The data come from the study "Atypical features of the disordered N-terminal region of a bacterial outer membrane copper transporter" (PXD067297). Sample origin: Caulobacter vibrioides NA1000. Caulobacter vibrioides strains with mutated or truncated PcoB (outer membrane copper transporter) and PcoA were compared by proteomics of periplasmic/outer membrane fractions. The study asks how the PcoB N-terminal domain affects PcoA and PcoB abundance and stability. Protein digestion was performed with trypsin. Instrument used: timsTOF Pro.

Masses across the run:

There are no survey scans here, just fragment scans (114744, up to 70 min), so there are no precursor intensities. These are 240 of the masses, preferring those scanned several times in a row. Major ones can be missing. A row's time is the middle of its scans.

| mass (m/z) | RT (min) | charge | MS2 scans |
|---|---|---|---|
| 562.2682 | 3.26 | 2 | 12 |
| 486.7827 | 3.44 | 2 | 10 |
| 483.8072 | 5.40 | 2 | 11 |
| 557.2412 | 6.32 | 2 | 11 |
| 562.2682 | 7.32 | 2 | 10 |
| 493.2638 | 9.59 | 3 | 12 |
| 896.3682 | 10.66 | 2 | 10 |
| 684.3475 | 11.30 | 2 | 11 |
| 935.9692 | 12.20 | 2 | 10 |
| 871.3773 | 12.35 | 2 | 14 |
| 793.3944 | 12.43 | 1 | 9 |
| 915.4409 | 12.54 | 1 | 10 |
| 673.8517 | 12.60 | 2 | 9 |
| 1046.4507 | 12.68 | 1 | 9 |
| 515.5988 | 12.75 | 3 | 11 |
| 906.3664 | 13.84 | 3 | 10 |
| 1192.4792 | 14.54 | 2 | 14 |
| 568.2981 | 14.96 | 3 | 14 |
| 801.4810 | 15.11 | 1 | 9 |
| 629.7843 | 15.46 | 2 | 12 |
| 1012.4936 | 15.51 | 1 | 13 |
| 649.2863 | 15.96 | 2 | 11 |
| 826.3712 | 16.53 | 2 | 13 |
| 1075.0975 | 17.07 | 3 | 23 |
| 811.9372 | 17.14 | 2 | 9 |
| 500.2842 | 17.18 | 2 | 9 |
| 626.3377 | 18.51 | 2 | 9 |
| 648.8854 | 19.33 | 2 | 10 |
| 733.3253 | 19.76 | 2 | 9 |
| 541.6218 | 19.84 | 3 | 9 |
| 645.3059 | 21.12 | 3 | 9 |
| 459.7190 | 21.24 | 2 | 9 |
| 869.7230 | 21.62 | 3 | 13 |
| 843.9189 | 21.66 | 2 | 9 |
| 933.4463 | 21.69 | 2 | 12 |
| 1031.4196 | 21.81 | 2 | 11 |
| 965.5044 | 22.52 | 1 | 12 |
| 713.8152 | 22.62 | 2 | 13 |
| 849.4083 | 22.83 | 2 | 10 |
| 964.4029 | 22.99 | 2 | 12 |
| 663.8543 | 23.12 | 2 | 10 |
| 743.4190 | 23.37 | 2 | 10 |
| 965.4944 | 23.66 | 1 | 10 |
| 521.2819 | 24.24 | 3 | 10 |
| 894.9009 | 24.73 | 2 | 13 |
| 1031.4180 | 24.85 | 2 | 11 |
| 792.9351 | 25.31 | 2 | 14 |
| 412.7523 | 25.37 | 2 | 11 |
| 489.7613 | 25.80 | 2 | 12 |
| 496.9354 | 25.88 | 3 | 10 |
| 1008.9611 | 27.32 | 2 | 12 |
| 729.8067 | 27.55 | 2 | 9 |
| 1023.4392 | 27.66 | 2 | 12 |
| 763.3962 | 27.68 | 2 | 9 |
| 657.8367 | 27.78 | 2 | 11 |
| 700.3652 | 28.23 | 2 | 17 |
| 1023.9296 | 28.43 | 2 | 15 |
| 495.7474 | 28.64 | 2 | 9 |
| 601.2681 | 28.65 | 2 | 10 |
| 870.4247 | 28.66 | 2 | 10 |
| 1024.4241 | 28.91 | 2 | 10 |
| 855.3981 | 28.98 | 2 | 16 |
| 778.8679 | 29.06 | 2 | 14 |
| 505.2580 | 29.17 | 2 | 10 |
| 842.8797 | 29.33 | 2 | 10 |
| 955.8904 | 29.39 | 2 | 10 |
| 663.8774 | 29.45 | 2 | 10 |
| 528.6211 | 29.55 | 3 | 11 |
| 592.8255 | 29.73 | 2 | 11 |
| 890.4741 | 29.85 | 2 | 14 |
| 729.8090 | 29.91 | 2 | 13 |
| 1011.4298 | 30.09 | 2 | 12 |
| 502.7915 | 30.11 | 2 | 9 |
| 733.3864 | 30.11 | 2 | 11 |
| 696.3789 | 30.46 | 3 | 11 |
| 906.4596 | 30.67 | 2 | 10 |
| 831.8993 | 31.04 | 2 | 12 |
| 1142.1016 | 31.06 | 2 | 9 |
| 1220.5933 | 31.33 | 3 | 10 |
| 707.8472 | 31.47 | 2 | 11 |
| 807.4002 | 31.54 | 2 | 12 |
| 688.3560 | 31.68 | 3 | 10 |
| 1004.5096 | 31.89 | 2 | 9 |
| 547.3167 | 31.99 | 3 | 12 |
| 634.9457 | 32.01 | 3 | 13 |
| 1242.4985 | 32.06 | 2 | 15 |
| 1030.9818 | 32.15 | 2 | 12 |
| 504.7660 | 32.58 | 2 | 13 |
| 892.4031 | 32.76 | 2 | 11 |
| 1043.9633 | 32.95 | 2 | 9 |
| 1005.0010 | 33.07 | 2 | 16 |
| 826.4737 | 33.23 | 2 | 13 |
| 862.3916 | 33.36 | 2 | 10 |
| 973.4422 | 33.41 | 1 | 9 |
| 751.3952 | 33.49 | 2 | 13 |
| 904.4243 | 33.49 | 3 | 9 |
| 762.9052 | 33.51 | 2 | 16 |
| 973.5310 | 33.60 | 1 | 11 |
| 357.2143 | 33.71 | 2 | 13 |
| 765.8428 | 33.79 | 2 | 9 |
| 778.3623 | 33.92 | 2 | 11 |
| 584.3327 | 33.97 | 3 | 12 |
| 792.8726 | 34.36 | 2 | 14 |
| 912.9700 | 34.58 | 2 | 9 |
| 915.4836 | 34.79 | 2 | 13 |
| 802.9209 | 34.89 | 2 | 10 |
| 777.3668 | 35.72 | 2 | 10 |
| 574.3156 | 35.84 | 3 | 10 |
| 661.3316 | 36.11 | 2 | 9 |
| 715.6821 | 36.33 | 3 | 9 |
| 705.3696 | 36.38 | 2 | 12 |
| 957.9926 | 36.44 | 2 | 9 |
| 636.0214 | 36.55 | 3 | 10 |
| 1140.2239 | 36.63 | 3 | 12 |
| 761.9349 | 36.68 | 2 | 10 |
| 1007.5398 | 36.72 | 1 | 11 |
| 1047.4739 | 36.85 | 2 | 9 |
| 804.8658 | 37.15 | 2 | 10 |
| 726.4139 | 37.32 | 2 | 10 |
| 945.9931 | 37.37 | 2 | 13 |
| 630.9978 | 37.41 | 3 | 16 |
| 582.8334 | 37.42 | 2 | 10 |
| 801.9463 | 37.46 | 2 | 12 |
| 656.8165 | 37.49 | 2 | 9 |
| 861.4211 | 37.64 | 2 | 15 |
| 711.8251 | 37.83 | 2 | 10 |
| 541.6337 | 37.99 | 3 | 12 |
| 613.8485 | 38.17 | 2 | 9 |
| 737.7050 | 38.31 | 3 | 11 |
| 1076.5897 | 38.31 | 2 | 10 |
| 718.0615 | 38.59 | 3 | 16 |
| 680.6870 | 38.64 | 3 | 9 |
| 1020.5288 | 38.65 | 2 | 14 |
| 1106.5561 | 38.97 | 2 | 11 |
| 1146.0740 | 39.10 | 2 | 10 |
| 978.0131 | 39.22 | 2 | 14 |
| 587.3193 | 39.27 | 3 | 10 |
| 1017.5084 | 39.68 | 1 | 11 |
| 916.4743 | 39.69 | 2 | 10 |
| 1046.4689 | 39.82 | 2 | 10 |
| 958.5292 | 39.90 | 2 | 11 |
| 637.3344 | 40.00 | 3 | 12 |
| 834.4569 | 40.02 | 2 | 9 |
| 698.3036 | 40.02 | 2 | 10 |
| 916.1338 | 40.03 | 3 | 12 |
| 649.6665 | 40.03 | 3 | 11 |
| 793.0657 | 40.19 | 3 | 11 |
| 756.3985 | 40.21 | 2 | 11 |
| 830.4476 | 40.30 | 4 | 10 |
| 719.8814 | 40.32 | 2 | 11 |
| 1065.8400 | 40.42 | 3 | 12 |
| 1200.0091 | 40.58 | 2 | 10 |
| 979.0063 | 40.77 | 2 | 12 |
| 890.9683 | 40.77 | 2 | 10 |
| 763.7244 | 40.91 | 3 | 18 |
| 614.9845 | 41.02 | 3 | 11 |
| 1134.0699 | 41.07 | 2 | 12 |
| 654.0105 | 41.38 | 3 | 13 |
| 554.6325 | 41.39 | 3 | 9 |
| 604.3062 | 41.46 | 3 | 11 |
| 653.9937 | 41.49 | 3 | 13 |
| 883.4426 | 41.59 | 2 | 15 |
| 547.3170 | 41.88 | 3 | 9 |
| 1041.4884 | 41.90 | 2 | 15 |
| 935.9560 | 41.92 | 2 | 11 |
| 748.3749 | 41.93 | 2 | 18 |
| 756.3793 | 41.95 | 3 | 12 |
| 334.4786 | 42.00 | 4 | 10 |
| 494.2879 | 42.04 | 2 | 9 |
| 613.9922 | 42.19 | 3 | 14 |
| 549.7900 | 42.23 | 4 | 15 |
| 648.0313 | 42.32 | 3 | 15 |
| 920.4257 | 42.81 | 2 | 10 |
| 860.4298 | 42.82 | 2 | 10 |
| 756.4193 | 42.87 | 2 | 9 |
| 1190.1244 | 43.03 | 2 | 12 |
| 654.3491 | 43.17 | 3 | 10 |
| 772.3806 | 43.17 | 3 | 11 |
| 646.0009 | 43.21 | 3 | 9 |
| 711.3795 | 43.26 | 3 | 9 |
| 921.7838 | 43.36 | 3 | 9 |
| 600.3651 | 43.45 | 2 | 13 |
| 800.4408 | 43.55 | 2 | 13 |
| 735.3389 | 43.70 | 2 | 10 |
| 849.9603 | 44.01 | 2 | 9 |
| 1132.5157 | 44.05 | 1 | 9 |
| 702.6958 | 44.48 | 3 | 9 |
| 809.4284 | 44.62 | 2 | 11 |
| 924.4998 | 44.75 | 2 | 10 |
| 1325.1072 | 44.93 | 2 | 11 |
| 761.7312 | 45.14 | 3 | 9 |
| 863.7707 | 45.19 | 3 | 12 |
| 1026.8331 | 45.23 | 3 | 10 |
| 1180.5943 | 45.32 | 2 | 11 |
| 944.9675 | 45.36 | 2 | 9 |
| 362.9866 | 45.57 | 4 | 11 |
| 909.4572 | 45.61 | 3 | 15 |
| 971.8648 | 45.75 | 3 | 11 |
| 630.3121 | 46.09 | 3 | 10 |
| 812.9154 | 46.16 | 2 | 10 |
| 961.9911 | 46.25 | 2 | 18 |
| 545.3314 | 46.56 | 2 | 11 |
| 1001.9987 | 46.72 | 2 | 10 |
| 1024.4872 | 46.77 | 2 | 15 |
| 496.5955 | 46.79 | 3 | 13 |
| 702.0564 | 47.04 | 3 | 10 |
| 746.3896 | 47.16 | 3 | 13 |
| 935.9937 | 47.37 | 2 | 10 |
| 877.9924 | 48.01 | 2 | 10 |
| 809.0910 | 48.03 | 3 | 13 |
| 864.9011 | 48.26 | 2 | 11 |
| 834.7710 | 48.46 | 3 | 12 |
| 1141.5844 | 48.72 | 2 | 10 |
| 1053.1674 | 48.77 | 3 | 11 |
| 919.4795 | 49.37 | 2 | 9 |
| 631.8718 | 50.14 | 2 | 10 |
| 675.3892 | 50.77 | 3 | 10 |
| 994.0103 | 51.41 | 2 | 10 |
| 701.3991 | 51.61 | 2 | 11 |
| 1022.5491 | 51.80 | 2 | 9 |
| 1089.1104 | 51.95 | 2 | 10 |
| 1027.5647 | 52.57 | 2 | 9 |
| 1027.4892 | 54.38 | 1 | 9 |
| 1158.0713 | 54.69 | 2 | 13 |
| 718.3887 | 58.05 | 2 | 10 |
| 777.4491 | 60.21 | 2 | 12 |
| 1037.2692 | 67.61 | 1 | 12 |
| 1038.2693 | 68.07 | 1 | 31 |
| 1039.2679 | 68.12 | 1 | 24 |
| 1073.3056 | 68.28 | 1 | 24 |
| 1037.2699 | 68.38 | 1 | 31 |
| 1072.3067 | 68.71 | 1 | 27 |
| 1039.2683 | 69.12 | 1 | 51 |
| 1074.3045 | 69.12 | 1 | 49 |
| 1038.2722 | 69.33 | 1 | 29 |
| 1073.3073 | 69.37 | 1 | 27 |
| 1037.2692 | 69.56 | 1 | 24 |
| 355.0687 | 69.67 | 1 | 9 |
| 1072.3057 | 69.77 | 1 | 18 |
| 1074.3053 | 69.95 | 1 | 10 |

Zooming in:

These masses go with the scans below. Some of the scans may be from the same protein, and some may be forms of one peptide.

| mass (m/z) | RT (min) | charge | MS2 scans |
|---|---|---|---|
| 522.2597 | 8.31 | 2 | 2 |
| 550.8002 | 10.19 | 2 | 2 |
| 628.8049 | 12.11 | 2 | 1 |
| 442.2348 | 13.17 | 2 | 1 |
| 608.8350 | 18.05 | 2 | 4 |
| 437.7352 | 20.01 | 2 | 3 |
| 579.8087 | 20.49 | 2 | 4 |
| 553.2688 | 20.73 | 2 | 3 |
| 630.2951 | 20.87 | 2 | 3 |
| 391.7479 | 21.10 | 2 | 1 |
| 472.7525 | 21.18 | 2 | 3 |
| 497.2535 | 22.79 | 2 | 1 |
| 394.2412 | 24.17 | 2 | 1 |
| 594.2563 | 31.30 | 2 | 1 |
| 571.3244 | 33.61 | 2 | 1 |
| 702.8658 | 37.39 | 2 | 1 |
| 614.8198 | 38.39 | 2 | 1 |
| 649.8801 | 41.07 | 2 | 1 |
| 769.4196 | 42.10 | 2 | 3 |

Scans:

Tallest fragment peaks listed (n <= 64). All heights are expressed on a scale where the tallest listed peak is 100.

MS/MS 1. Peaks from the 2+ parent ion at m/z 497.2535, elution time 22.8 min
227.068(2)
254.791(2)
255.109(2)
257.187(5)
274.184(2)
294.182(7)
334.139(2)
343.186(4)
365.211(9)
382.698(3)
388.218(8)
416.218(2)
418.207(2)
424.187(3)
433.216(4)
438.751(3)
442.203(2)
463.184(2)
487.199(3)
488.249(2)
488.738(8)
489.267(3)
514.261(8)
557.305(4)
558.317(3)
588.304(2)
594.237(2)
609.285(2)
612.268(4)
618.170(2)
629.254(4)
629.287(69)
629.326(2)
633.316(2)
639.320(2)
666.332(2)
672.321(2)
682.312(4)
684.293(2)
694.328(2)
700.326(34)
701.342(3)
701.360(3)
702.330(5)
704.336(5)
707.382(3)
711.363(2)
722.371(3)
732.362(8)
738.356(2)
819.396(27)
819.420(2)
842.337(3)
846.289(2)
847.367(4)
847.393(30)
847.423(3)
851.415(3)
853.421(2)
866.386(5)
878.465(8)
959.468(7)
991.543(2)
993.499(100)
Peptide call: DRLEDAFK (confidence 99%)
From: Putative GTPase CC_2483 (CC_2483, P37895)
Marked peaks: 255.109: b2-NH3 | 294.182: y2 | 334.139: int(DAF) | 463.184: int(EDAF) | 488.249: precursor-H2O^2 | 488.738: precursor-NH3^2 | 514.261: b4 | 609.285: y5 | 612.268: b5-NH3 | 629.287: b5 | 682.312: b6-H2O | 700.326: b6 | 722.371: y6 | 819.396: a7 | 847.393: b7 | 878.465: y7 | 993.499: precursor

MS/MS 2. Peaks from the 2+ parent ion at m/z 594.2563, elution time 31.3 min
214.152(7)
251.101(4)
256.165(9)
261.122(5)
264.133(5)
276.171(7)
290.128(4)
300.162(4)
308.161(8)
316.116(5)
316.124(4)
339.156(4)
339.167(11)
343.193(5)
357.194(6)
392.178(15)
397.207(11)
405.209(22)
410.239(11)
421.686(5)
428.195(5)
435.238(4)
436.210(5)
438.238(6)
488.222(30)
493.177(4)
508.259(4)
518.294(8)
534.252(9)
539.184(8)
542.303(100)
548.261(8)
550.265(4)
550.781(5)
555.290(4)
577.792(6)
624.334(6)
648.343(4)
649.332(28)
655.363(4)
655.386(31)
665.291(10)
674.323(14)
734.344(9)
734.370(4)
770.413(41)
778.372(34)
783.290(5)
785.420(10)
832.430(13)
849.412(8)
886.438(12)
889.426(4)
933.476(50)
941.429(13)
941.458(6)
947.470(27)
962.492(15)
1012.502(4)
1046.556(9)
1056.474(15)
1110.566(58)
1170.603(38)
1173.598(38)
Peptide call: MDYEMLETR (confidence 99%)
From: 2-hydroxychromene-2-carboxylate isomerase (CCNA_00680, A0A0H3C7J7)
Marked peaks: 276.171: y2 | 405.209: y3 | 518.294: y4 | 539.184: b4 | 649.332: y5 | 778.372: y6 | 783.290: b6 | 941.429: y7 | 1056.474: y8

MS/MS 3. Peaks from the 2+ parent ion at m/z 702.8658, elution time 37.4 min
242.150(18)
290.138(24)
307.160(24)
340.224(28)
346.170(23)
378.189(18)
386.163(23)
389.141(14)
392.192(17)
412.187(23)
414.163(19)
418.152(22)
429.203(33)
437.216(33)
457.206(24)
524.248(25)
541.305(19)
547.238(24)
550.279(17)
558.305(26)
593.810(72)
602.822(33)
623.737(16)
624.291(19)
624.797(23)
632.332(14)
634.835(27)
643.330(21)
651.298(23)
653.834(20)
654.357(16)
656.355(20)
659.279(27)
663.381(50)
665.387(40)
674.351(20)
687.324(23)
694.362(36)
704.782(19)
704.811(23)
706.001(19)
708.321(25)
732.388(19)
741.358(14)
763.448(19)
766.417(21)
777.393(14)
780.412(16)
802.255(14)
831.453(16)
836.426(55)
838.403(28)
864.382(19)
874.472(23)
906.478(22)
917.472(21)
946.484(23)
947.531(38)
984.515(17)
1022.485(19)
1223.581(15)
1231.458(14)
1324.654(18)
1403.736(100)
Peptide call: not identified

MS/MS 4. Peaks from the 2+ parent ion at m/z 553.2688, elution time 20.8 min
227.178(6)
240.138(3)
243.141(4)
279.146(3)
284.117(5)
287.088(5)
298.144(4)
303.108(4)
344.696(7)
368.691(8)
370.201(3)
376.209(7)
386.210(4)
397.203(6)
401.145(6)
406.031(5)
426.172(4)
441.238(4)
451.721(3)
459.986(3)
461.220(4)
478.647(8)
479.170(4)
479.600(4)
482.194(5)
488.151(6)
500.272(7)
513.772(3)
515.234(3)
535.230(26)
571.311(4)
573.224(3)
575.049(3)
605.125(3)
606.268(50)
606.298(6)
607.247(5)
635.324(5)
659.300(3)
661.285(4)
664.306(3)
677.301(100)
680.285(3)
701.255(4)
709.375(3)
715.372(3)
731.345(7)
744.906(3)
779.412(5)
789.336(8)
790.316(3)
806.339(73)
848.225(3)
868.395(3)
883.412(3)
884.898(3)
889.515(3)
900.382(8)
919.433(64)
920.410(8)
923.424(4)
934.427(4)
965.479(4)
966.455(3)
Peptide call: SVLEAAC(+57.02)AER (confidence 99%)
From: GT1/WbuB-like N-acetyl-L-fucosamine transferase (CCNA_03998, A0A0H3IZA3)
Marked peaks: 500.272: b5 | 535.230: y4 | 571.311: b6 | 606.268: y5 | 659.300: y6-H2O | 677.301: y6 | 731.345: b7 | 806.339: y7 | 919.433: y8

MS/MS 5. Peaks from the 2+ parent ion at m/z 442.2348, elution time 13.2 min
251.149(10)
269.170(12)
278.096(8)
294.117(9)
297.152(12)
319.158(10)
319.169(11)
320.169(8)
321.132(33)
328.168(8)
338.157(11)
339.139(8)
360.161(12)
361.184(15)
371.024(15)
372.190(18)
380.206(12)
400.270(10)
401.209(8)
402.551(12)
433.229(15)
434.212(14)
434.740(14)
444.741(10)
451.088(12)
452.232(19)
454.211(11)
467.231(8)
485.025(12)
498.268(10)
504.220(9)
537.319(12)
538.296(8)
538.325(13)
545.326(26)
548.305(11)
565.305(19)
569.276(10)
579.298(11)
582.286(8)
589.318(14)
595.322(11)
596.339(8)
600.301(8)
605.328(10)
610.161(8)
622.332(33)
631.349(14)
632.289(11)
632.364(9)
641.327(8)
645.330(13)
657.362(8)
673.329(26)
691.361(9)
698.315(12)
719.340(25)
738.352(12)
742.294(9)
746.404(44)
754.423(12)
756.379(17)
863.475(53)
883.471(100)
Peptide call: HGGSILGDK (confidence 99%)
From: Putative GTPase CC_2483 (CC_2483, P37895)
Marked peaks: 319.158: y3 | 321.132: b4-H2O | 339.139: b4 | 433.229: precursor-H2O^2 | 434.212: b5-H2O | 452.232: b5 | 545.326: y5 | 565.305: b6 | 622.332: b7 | 632.364: y6 | 719.340: b8-H2O | 746.404: y8

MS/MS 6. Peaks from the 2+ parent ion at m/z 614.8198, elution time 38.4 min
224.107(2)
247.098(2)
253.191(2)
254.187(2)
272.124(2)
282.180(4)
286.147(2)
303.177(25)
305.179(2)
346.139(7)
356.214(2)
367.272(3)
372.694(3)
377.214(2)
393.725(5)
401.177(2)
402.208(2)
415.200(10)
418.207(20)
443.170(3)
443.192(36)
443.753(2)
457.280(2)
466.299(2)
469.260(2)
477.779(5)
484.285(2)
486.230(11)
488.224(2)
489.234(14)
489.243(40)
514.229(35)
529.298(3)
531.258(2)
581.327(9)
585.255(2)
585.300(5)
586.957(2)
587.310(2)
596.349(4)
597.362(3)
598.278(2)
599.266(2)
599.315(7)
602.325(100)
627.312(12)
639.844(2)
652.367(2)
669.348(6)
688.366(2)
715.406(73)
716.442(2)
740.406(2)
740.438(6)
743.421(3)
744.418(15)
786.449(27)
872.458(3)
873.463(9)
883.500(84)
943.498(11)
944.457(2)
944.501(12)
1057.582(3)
Peptide call: (-17.03)-QYAPAIIADQR (confidence 99%)
From: Glutathione S-transferase (CCNA_02516, A0A0H3CAQ4)
Marked peaks: 282.180: int(PAI) | 286.147: y2-NH3 | 303.177: y2 | 346.139: b3 | 393.725: y7^2 | 401.177: y3-NH3 | 415.200: a4 | 418.207: y3 | 443.192: b4 | 466.299: int(PAIIA) | 469.260: y9-NH3^2 | 477.779: y9^2 | 489.243: y4 | 514.229: b5 | 581.327: int(PAIIAD) | 585.300: y5-NH3 | 599.315: a6 | 602.325: y5 | 627.312: b6 | 715.406: y6 | 740.406: b7 | 786.449: y7 | 883.500: y8
Likely co-fragmented peptide: AVLAEFGAPVPR [z=2] - 596.349: y6 | 688.366: b7 | 743.421: y7 | 872.458: y8 | 943.498: y9

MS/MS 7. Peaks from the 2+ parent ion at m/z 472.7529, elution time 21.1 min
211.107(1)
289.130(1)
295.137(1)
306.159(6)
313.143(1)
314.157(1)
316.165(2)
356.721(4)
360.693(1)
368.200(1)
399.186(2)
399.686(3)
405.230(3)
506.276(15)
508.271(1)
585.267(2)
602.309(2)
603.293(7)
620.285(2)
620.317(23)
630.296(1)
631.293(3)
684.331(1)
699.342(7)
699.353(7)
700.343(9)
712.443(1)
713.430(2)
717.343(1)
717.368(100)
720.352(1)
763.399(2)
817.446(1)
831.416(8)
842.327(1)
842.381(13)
Peptide call: LNPNTVMR (confidence 99%)
From: 2,3,4,5-tetrahydropyridine-2,6-dicarboxylate N-succinyltransferase (dapD, Q9ABE7)
Marked peaks: 211.107: b2-NH3 | 289.130: y2-NH3 | 306.159: y2 | 405.230: y3 | 506.276: y4 | 602.309: y5-H2O | 603.293: y5-NH3 | 620.317: y5 | 699.353: y6-H2O | 700.343: y6-NH3 | 717.368: y6 | 831.416: y7

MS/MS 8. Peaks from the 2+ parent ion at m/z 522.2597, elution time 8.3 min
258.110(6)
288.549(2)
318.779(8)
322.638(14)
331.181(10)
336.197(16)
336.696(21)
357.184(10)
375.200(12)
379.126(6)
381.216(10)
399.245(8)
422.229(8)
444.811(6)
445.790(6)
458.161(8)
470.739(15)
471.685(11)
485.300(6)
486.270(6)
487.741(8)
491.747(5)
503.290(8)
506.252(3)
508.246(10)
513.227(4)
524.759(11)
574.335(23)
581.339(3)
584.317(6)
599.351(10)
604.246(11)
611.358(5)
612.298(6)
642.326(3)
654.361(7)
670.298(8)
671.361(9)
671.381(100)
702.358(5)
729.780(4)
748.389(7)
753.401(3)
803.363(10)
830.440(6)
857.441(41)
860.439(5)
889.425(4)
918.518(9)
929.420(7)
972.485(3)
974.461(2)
Peptide call: ADADPAKAER (confidence 99%)
From: Putative GTPase CC_2483 (CC_2483, P37895)
Marked peaks: 258.110: b3 | 336.197: y6^2 | 357.184: y3-H2O | 375.200: y3 | 486.270: y4-NH3 | 503.290: y4 | 574.335: y5 | 654.361: y6-NH3 | 671.381: y6 | 857.441: y8 | 972.485: y9

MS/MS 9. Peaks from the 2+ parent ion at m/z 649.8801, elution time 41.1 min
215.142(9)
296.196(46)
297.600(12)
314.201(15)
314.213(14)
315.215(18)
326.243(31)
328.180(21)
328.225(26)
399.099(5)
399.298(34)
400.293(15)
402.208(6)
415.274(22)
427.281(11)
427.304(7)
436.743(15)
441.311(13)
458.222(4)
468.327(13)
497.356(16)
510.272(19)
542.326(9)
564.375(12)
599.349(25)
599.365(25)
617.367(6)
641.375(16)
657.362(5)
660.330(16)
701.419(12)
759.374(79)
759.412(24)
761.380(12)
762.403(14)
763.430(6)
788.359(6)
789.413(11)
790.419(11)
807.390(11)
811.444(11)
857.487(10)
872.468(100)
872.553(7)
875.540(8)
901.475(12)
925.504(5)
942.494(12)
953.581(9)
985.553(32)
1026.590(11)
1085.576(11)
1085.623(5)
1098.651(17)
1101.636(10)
Peptide call: VTLLLC(+57.02)GQGPLK (confidence 99%)
From: GT1/WbuB-like N-acetyl-L-fucosamine transferase (CCNA_03998, A0A0H3IZA3)
Marked peaks: 296.196: b3-H2O | 314.213: b3 | 328.225: int(TLL) | 436.743: y8^2 | 441.311: int(TLLL) | 542.326: y5 | 599.349: y6 | 641.375: precursor-NH3^2 | 759.374: y7 | 872.468: y8 | 942.494: b9 | 985.553: y9 | 1098.651: y10

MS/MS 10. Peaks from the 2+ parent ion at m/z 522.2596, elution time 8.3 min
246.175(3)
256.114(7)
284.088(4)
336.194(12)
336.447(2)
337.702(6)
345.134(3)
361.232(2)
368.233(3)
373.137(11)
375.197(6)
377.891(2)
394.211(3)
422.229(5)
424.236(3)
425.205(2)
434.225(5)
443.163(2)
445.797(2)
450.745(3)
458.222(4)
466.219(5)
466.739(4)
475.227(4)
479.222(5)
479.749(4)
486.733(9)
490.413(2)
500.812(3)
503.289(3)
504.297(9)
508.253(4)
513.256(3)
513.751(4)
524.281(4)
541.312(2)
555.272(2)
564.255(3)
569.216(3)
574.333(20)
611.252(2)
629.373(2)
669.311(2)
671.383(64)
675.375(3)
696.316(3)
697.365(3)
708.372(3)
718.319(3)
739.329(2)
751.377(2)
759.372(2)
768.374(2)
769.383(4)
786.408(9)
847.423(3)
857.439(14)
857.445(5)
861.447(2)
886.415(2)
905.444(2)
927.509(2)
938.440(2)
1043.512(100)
Same precursor as scan 8 and at about the same time. The peaks in common include scan 8's y3, y4, y5, y6, y6^2 and y8.
Peptide call: ADADPAKAER (confidence 99%)
From: Putative GTPase CC_2483 (CC_2483, P37895)
Marked peaks: 336.194: y6^2 | 373.137: b4 | 375.197: y3 | 486.733: y9^2 | 503.289: y4 | 513.256: precursor-H2O^2 | 513.751: precursor-NH3^2 | 574.333: y5 | 669.311: b7 | 671.383: y6 | 769.383: y7-NH3 | 786.408: y7 | 857.445: y8 | 1043.512: precursor

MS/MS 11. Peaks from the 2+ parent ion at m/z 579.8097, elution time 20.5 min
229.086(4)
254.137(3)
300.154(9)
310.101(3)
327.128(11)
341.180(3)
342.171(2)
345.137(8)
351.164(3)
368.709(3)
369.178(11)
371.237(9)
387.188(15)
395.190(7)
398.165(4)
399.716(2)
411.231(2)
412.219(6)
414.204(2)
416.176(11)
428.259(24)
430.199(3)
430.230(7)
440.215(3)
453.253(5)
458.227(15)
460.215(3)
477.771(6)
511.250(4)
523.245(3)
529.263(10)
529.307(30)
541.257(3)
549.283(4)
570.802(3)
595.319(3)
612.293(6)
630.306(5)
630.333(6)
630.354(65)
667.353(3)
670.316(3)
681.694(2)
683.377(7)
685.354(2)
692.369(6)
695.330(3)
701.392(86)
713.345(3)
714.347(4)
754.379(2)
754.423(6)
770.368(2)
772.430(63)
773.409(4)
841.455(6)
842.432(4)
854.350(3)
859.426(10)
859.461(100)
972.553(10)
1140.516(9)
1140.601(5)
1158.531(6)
Peptide call: ADISAATTGPVR (confidence 99%)
From: 2,3,4,5-tetrahydropyridine-2,6-dicarboxylate N-succinyltransferase (dapD, Q9ABE7)
Marked peaks: 300.154: b3 | 369.178: b4-H2O | 371.237: y3 | 387.188: b4 | 411.231: y4-NH3 | 428.259: y4 | 430.230: y9^2 | 440.215: b5-H2O | 458.227: b5 | 477.771: y10-H2O^2 | 511.250: b6-H2O | 529.263: b6 | 529.307: y5 | 570.802: precursor-H2O^2 | 612.293: b7-H2O | 630.306: b7 | 630.354: y6 | 683.377: y7-H2O | 701.392: y7 | 713.345: b8-H2O | 754.423: y8-H2O | 770.368: b9-H2O | 772.430: y8 | 841.455: y9-H2O | 842.432: y9-NH3 | 859.461: y9 | 972.553: y10

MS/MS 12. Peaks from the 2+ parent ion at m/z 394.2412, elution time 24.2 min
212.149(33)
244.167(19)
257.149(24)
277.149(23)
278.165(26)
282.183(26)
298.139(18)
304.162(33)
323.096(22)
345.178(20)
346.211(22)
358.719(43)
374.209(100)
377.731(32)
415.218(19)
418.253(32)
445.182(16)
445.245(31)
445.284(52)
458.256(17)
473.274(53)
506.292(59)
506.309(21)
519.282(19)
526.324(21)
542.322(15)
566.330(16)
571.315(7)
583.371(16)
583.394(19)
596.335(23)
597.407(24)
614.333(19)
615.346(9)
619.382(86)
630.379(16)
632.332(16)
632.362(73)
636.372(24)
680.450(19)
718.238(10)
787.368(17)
Peptide call: APLYVPK (confidence 98%)
From: GT1/WbuB-like N-acetyl-L-fucosamine transferase (CCNA_03998, A0A0H3IZA3)
Marked peaks: 244.167: y2 | 282.183: b3 | 358.719: y6^2 | 374.209: int(PLY) | 445.245: b4 | 473.274: int(PLYV) | 506.292: y4 | 619.382: y5

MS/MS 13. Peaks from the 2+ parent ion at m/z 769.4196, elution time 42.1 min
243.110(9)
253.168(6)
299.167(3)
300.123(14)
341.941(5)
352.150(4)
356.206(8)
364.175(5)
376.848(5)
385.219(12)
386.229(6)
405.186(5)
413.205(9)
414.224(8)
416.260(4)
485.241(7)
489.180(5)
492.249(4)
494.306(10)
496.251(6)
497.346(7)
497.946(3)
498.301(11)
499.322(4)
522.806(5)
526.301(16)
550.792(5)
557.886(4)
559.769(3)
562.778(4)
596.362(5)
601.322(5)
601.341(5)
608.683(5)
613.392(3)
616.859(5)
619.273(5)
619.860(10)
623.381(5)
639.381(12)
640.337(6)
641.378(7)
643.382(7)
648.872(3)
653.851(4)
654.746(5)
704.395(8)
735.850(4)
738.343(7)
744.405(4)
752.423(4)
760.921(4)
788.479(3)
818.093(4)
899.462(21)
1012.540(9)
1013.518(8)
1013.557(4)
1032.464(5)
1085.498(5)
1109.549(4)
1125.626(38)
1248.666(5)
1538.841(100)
Peptide call: NQGIILEEFPHLK (confidence 99%)
From: Glutathione S-transferase (CCNA_02516, A0A0H3CAQ4)
Marked peaks: 243.110: b2 | 494.306: y4 | 498.301: a5 | 526.301: b5 | 619.860: y10^2 | 639.381: b6 | 641.378: y5 | 899.462: y7 | 1012.540: y8 | 1125.626: y9

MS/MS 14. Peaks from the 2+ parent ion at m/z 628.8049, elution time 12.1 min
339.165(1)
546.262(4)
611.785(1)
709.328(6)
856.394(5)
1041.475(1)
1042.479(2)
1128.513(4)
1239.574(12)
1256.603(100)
Peptide call: KSGQFYGANER (confidence 90%)
From: Glutathione S-transferase (CCNA_02516, A0A0H3CAQ4)
Marked peaks: 546.262: y5 | 709.328: y6 | 856.394: y7 | 1041.475: y9 | 1128.513: y10 | 1256.603: precursor

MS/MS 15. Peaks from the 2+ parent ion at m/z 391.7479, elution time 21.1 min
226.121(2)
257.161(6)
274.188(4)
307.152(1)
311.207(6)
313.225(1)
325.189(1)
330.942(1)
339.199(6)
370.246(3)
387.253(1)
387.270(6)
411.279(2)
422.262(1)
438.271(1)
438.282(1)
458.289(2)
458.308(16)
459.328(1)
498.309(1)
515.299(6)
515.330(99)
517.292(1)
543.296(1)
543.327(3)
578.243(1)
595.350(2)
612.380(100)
Peptide call: AVPGAIVR (confidence 99%)
From: 2,3,4,5-tetrahydropyridine-2,6-dicarboxylate N-succinyltransferase (dapD, Q9ABE7)
Marked peaks: 226.121: int(PGA) | 257.161: y2-NH3 | 274.188: y2 | 325.189: b4 | 370.246: y3-NH3 | 387.270: y3 | 438.271: int(PGAIV) | 458.308: y4 | 498.309: y5-NH3 | 515.330: y5 | 595.350: y6-NH3 | 612.380: y6

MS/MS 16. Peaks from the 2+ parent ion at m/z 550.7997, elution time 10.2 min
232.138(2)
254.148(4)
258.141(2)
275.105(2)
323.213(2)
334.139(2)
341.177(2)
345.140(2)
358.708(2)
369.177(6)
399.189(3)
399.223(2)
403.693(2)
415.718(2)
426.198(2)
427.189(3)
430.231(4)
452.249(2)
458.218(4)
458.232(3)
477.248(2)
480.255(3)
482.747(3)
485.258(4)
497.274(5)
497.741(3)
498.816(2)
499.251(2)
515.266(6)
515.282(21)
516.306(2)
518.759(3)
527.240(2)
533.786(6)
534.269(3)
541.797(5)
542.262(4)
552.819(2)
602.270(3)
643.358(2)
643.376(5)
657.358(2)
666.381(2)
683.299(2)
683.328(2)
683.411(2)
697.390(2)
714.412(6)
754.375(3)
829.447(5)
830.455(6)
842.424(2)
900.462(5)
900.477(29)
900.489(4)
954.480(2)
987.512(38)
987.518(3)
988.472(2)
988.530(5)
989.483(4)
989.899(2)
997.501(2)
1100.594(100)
Peptide call: no peptide assigned

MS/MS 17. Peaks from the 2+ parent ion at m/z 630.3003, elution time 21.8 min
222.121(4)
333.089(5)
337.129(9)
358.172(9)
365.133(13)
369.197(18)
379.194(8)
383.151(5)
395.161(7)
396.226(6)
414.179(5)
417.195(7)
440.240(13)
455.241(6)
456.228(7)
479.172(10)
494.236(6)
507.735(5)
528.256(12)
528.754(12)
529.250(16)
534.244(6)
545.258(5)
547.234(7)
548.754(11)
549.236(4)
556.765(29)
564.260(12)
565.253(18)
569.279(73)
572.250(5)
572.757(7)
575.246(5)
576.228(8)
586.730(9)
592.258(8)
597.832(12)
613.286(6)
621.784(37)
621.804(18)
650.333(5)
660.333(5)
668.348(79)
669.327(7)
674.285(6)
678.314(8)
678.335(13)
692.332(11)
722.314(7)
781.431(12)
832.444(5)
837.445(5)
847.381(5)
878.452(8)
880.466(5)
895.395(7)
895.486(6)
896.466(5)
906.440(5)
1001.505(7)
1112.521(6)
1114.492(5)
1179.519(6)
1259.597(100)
Peptide call: FGC(+57.02)NLVEAGHR (confidence 99%)
From: Putative GTPase CC_2483 (CC_2483, P37895)
Marked peaks: 337.129: a3 | 365.133: b3 | 369.197: y3 | 440.240: y4 | 479.172: b4 | 528.256: y9^2 | 528.754: y9^2 isotope | 534.244: b10-H2O^2 | 556.765: y10^2 | 564.260: a5 | 569.279: y5 | 592.258: b5 | 621.784: precursor-NH3^2 | 650.333: y6-H2O | 668.348: y6 | 674.285: b6-NH3 | 781.431: y7 | 878.452: y8-NH3 | 895.486: y8 | 1112.521: y10 | 1259.597: precursor

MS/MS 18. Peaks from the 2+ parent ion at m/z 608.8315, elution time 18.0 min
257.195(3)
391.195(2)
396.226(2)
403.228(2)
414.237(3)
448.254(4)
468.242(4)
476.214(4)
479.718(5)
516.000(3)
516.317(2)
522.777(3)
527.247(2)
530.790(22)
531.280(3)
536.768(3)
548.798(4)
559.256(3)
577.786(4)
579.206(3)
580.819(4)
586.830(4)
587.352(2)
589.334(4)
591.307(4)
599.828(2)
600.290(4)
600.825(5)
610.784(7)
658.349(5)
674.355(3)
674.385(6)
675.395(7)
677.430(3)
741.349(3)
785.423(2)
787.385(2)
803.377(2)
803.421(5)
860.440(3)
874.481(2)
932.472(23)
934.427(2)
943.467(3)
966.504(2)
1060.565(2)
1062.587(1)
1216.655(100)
Peptide call: GVKEESALEVR (confidence 99%)
From: GT1/WbuB-like N-acetyl-L-fucosamine transferase (CCNA_03998, A0A0H3IZA3)
Marked peaks: 257.195: a3 | 396.226: b4-H2O | 403.228: y3 | 414.237: b4 | 516.317: y4 | 530.790: y9^2 | 587.352: y5 | 599.828: precursor-H2O^2 | 674.385: y6 | 785.423: y7-H2O | 803.421: y7 | 932.472: y8 | 943.467: b9 | 1060.565: y9 | 1216.655: precursor

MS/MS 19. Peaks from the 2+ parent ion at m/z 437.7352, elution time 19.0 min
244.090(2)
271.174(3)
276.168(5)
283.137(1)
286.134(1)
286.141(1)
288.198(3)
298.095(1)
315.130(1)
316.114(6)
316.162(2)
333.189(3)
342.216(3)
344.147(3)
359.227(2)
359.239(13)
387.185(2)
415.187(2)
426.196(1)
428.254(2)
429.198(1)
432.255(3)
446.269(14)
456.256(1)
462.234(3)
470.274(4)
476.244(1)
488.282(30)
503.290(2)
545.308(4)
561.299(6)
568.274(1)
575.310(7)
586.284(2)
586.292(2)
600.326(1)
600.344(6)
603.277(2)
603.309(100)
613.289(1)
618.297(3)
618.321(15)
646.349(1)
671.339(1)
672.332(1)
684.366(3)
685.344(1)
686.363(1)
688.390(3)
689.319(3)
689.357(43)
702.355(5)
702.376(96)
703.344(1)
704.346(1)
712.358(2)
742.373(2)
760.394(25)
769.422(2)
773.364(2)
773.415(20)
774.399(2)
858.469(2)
Peptide call: TAVDEALR (confidence 99%)
From: 2,3,4,5-tetrahydropyridine-2,6-dicarboxylate N-succinyltransferase (dapD, Q9ABE7)
Marked peaks: 271.174: y2-NH3 | 286.141: int(AVD) | 316.114: int(DEA) | 342.216: y3-NH3 | 344.147: int(VDE) | 359.239: y3 | 387.185: b4 | 429.198: int(DEAL) | 470.274: y4-H2O | 488.282: y4 | 586.284: y5-NH3 | 603.309: y5 | 684.366: y6-H2O | 685.344: y6-NH3 | 702.376: y6 | 773.415: y7

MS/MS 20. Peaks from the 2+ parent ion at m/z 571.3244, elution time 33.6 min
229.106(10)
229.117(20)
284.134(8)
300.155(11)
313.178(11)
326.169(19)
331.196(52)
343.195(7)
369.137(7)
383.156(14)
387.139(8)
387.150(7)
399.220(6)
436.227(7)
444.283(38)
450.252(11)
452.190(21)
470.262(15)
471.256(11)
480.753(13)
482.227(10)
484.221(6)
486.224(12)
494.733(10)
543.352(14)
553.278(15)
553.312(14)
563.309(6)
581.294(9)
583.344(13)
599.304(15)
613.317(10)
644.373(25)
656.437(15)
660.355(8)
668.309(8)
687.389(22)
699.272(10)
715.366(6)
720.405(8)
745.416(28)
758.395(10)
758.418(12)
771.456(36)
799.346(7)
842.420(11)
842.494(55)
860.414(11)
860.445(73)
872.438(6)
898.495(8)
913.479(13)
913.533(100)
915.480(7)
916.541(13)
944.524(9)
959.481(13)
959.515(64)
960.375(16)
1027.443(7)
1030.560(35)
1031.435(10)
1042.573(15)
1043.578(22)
Peptide call: VEAADLVLPSK (confidence 99%)
From: GT1/WbuB-like N-acetyl-L-fucosamine transferase (CCNA_03998, A0A0H3IZA3)
Marked peaks: 229.117: b2 | 300.155: b3 | 331.196: y3 | 387.150: int(EAAD) | 444.283: y4 | 486.224: b5 | 543.352: y5 | 581.294: b6-H2O | 599.304: b6 | 656.437: y6 | 771.456: y7 | 842.494: y8 | 913.533: y9 | 1042.573: y10
Likely co-fragmented peptide: IAVDTNELIR [z=2] - 399.220: b4 | 644.373: y5 | 745.416: y6 | 860.445: y7 | 959.515: y8

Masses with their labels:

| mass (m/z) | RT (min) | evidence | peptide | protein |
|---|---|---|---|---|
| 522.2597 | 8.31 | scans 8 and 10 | ADADPAKAER | CC_2483 |
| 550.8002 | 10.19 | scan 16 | unknown | - |
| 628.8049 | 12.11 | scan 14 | KSGQFYGANER | Glutathione S-transferase (A0A0H3CAQ4) |
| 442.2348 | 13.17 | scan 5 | HGGSILGDK | CC_2483 |
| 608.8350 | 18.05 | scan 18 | GVKEESALEVR | GT1/WbuB-like N-acetyl-L-fucosamine transferase (A0A0H3IZA3) |
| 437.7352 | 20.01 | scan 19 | TAVDEALR | dapD |
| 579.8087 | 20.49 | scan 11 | ADISAATTGPVR | dapD |
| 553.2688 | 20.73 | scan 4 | SVLEAAC(+57.02)AER | GT1/WbuB-like N-acetyl-L-fucosamine transferase (A0A0H3IZA3) |
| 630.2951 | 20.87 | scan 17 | FGC(+57.02)NLVEAGHR | CC_2483 |
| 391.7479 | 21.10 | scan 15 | AVPGAIVR | dapD |
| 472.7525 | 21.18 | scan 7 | LNPNTVMR | dapD |
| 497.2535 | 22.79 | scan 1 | DRLEDAFK | CC_2483 |
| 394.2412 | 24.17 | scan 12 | APLYVPK | GT1/WbuB-like N-acetyl-L-fucosamine transferase (A0A0H3IZA3) |
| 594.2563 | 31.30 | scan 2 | MDYEMLETR | 2-hydroxychromene-2-carboxylate isomerase (A0A0H3C7J7) |
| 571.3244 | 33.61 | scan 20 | VEAADLVLPSK | GT1/WbuB-like N-acetyl-L-fucosamine transferase (A0A0H3IZA3) |
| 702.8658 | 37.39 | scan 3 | unknown | - |
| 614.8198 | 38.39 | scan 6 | (-17.03)-QYAPAIIADQR | Glutathione S-transferase (A0A0H3CAQ4) |
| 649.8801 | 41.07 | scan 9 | VTLLLC(+57.02)GQGPLK | GT1/WbuB-like N-acetyl-L-fucosamine transferase (A0A0H3IZA3) |
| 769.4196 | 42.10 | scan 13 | NQGIILEEFPHLK | Glutathione S-transferase (A0A0H3CAQ4) |

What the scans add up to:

- Scans 1, 5, 8, 10 and 17: 4 peptides of Putative GTPase CC_2483 (CC_2483, P37895). These scans cover residues 74-84, 97-105, 202-211 and 283-290 of its 326 residues.
- Scans 4, 9, 12, 18 and 20: 5 peptides of GT1/WbuB-like N-acetyl-L-fucosamine transferase (CCNA_03998, A0A0H3IZA3). These scans cover residues 84-90, 204-214, 274-295 and 325-335 of its 422 residues.
- Scans 6, 13 and 14: 3 peptides of Glutathione S-transferase (CCNA_02516, A0A0H3CAQ4). These scans cover residues 84-94, 122-132 and 182-194 of its 241 residues.
- Scans 7, 11, 15 and 19: 4 peptides of 2,3,4,5-tetrahydropyridine-2,6-dicarboxylate N-succinyltransferase (dapD, Q9ABE7). These scans cover residues 16-35, 68-75 and 109-116 of its 276 residues.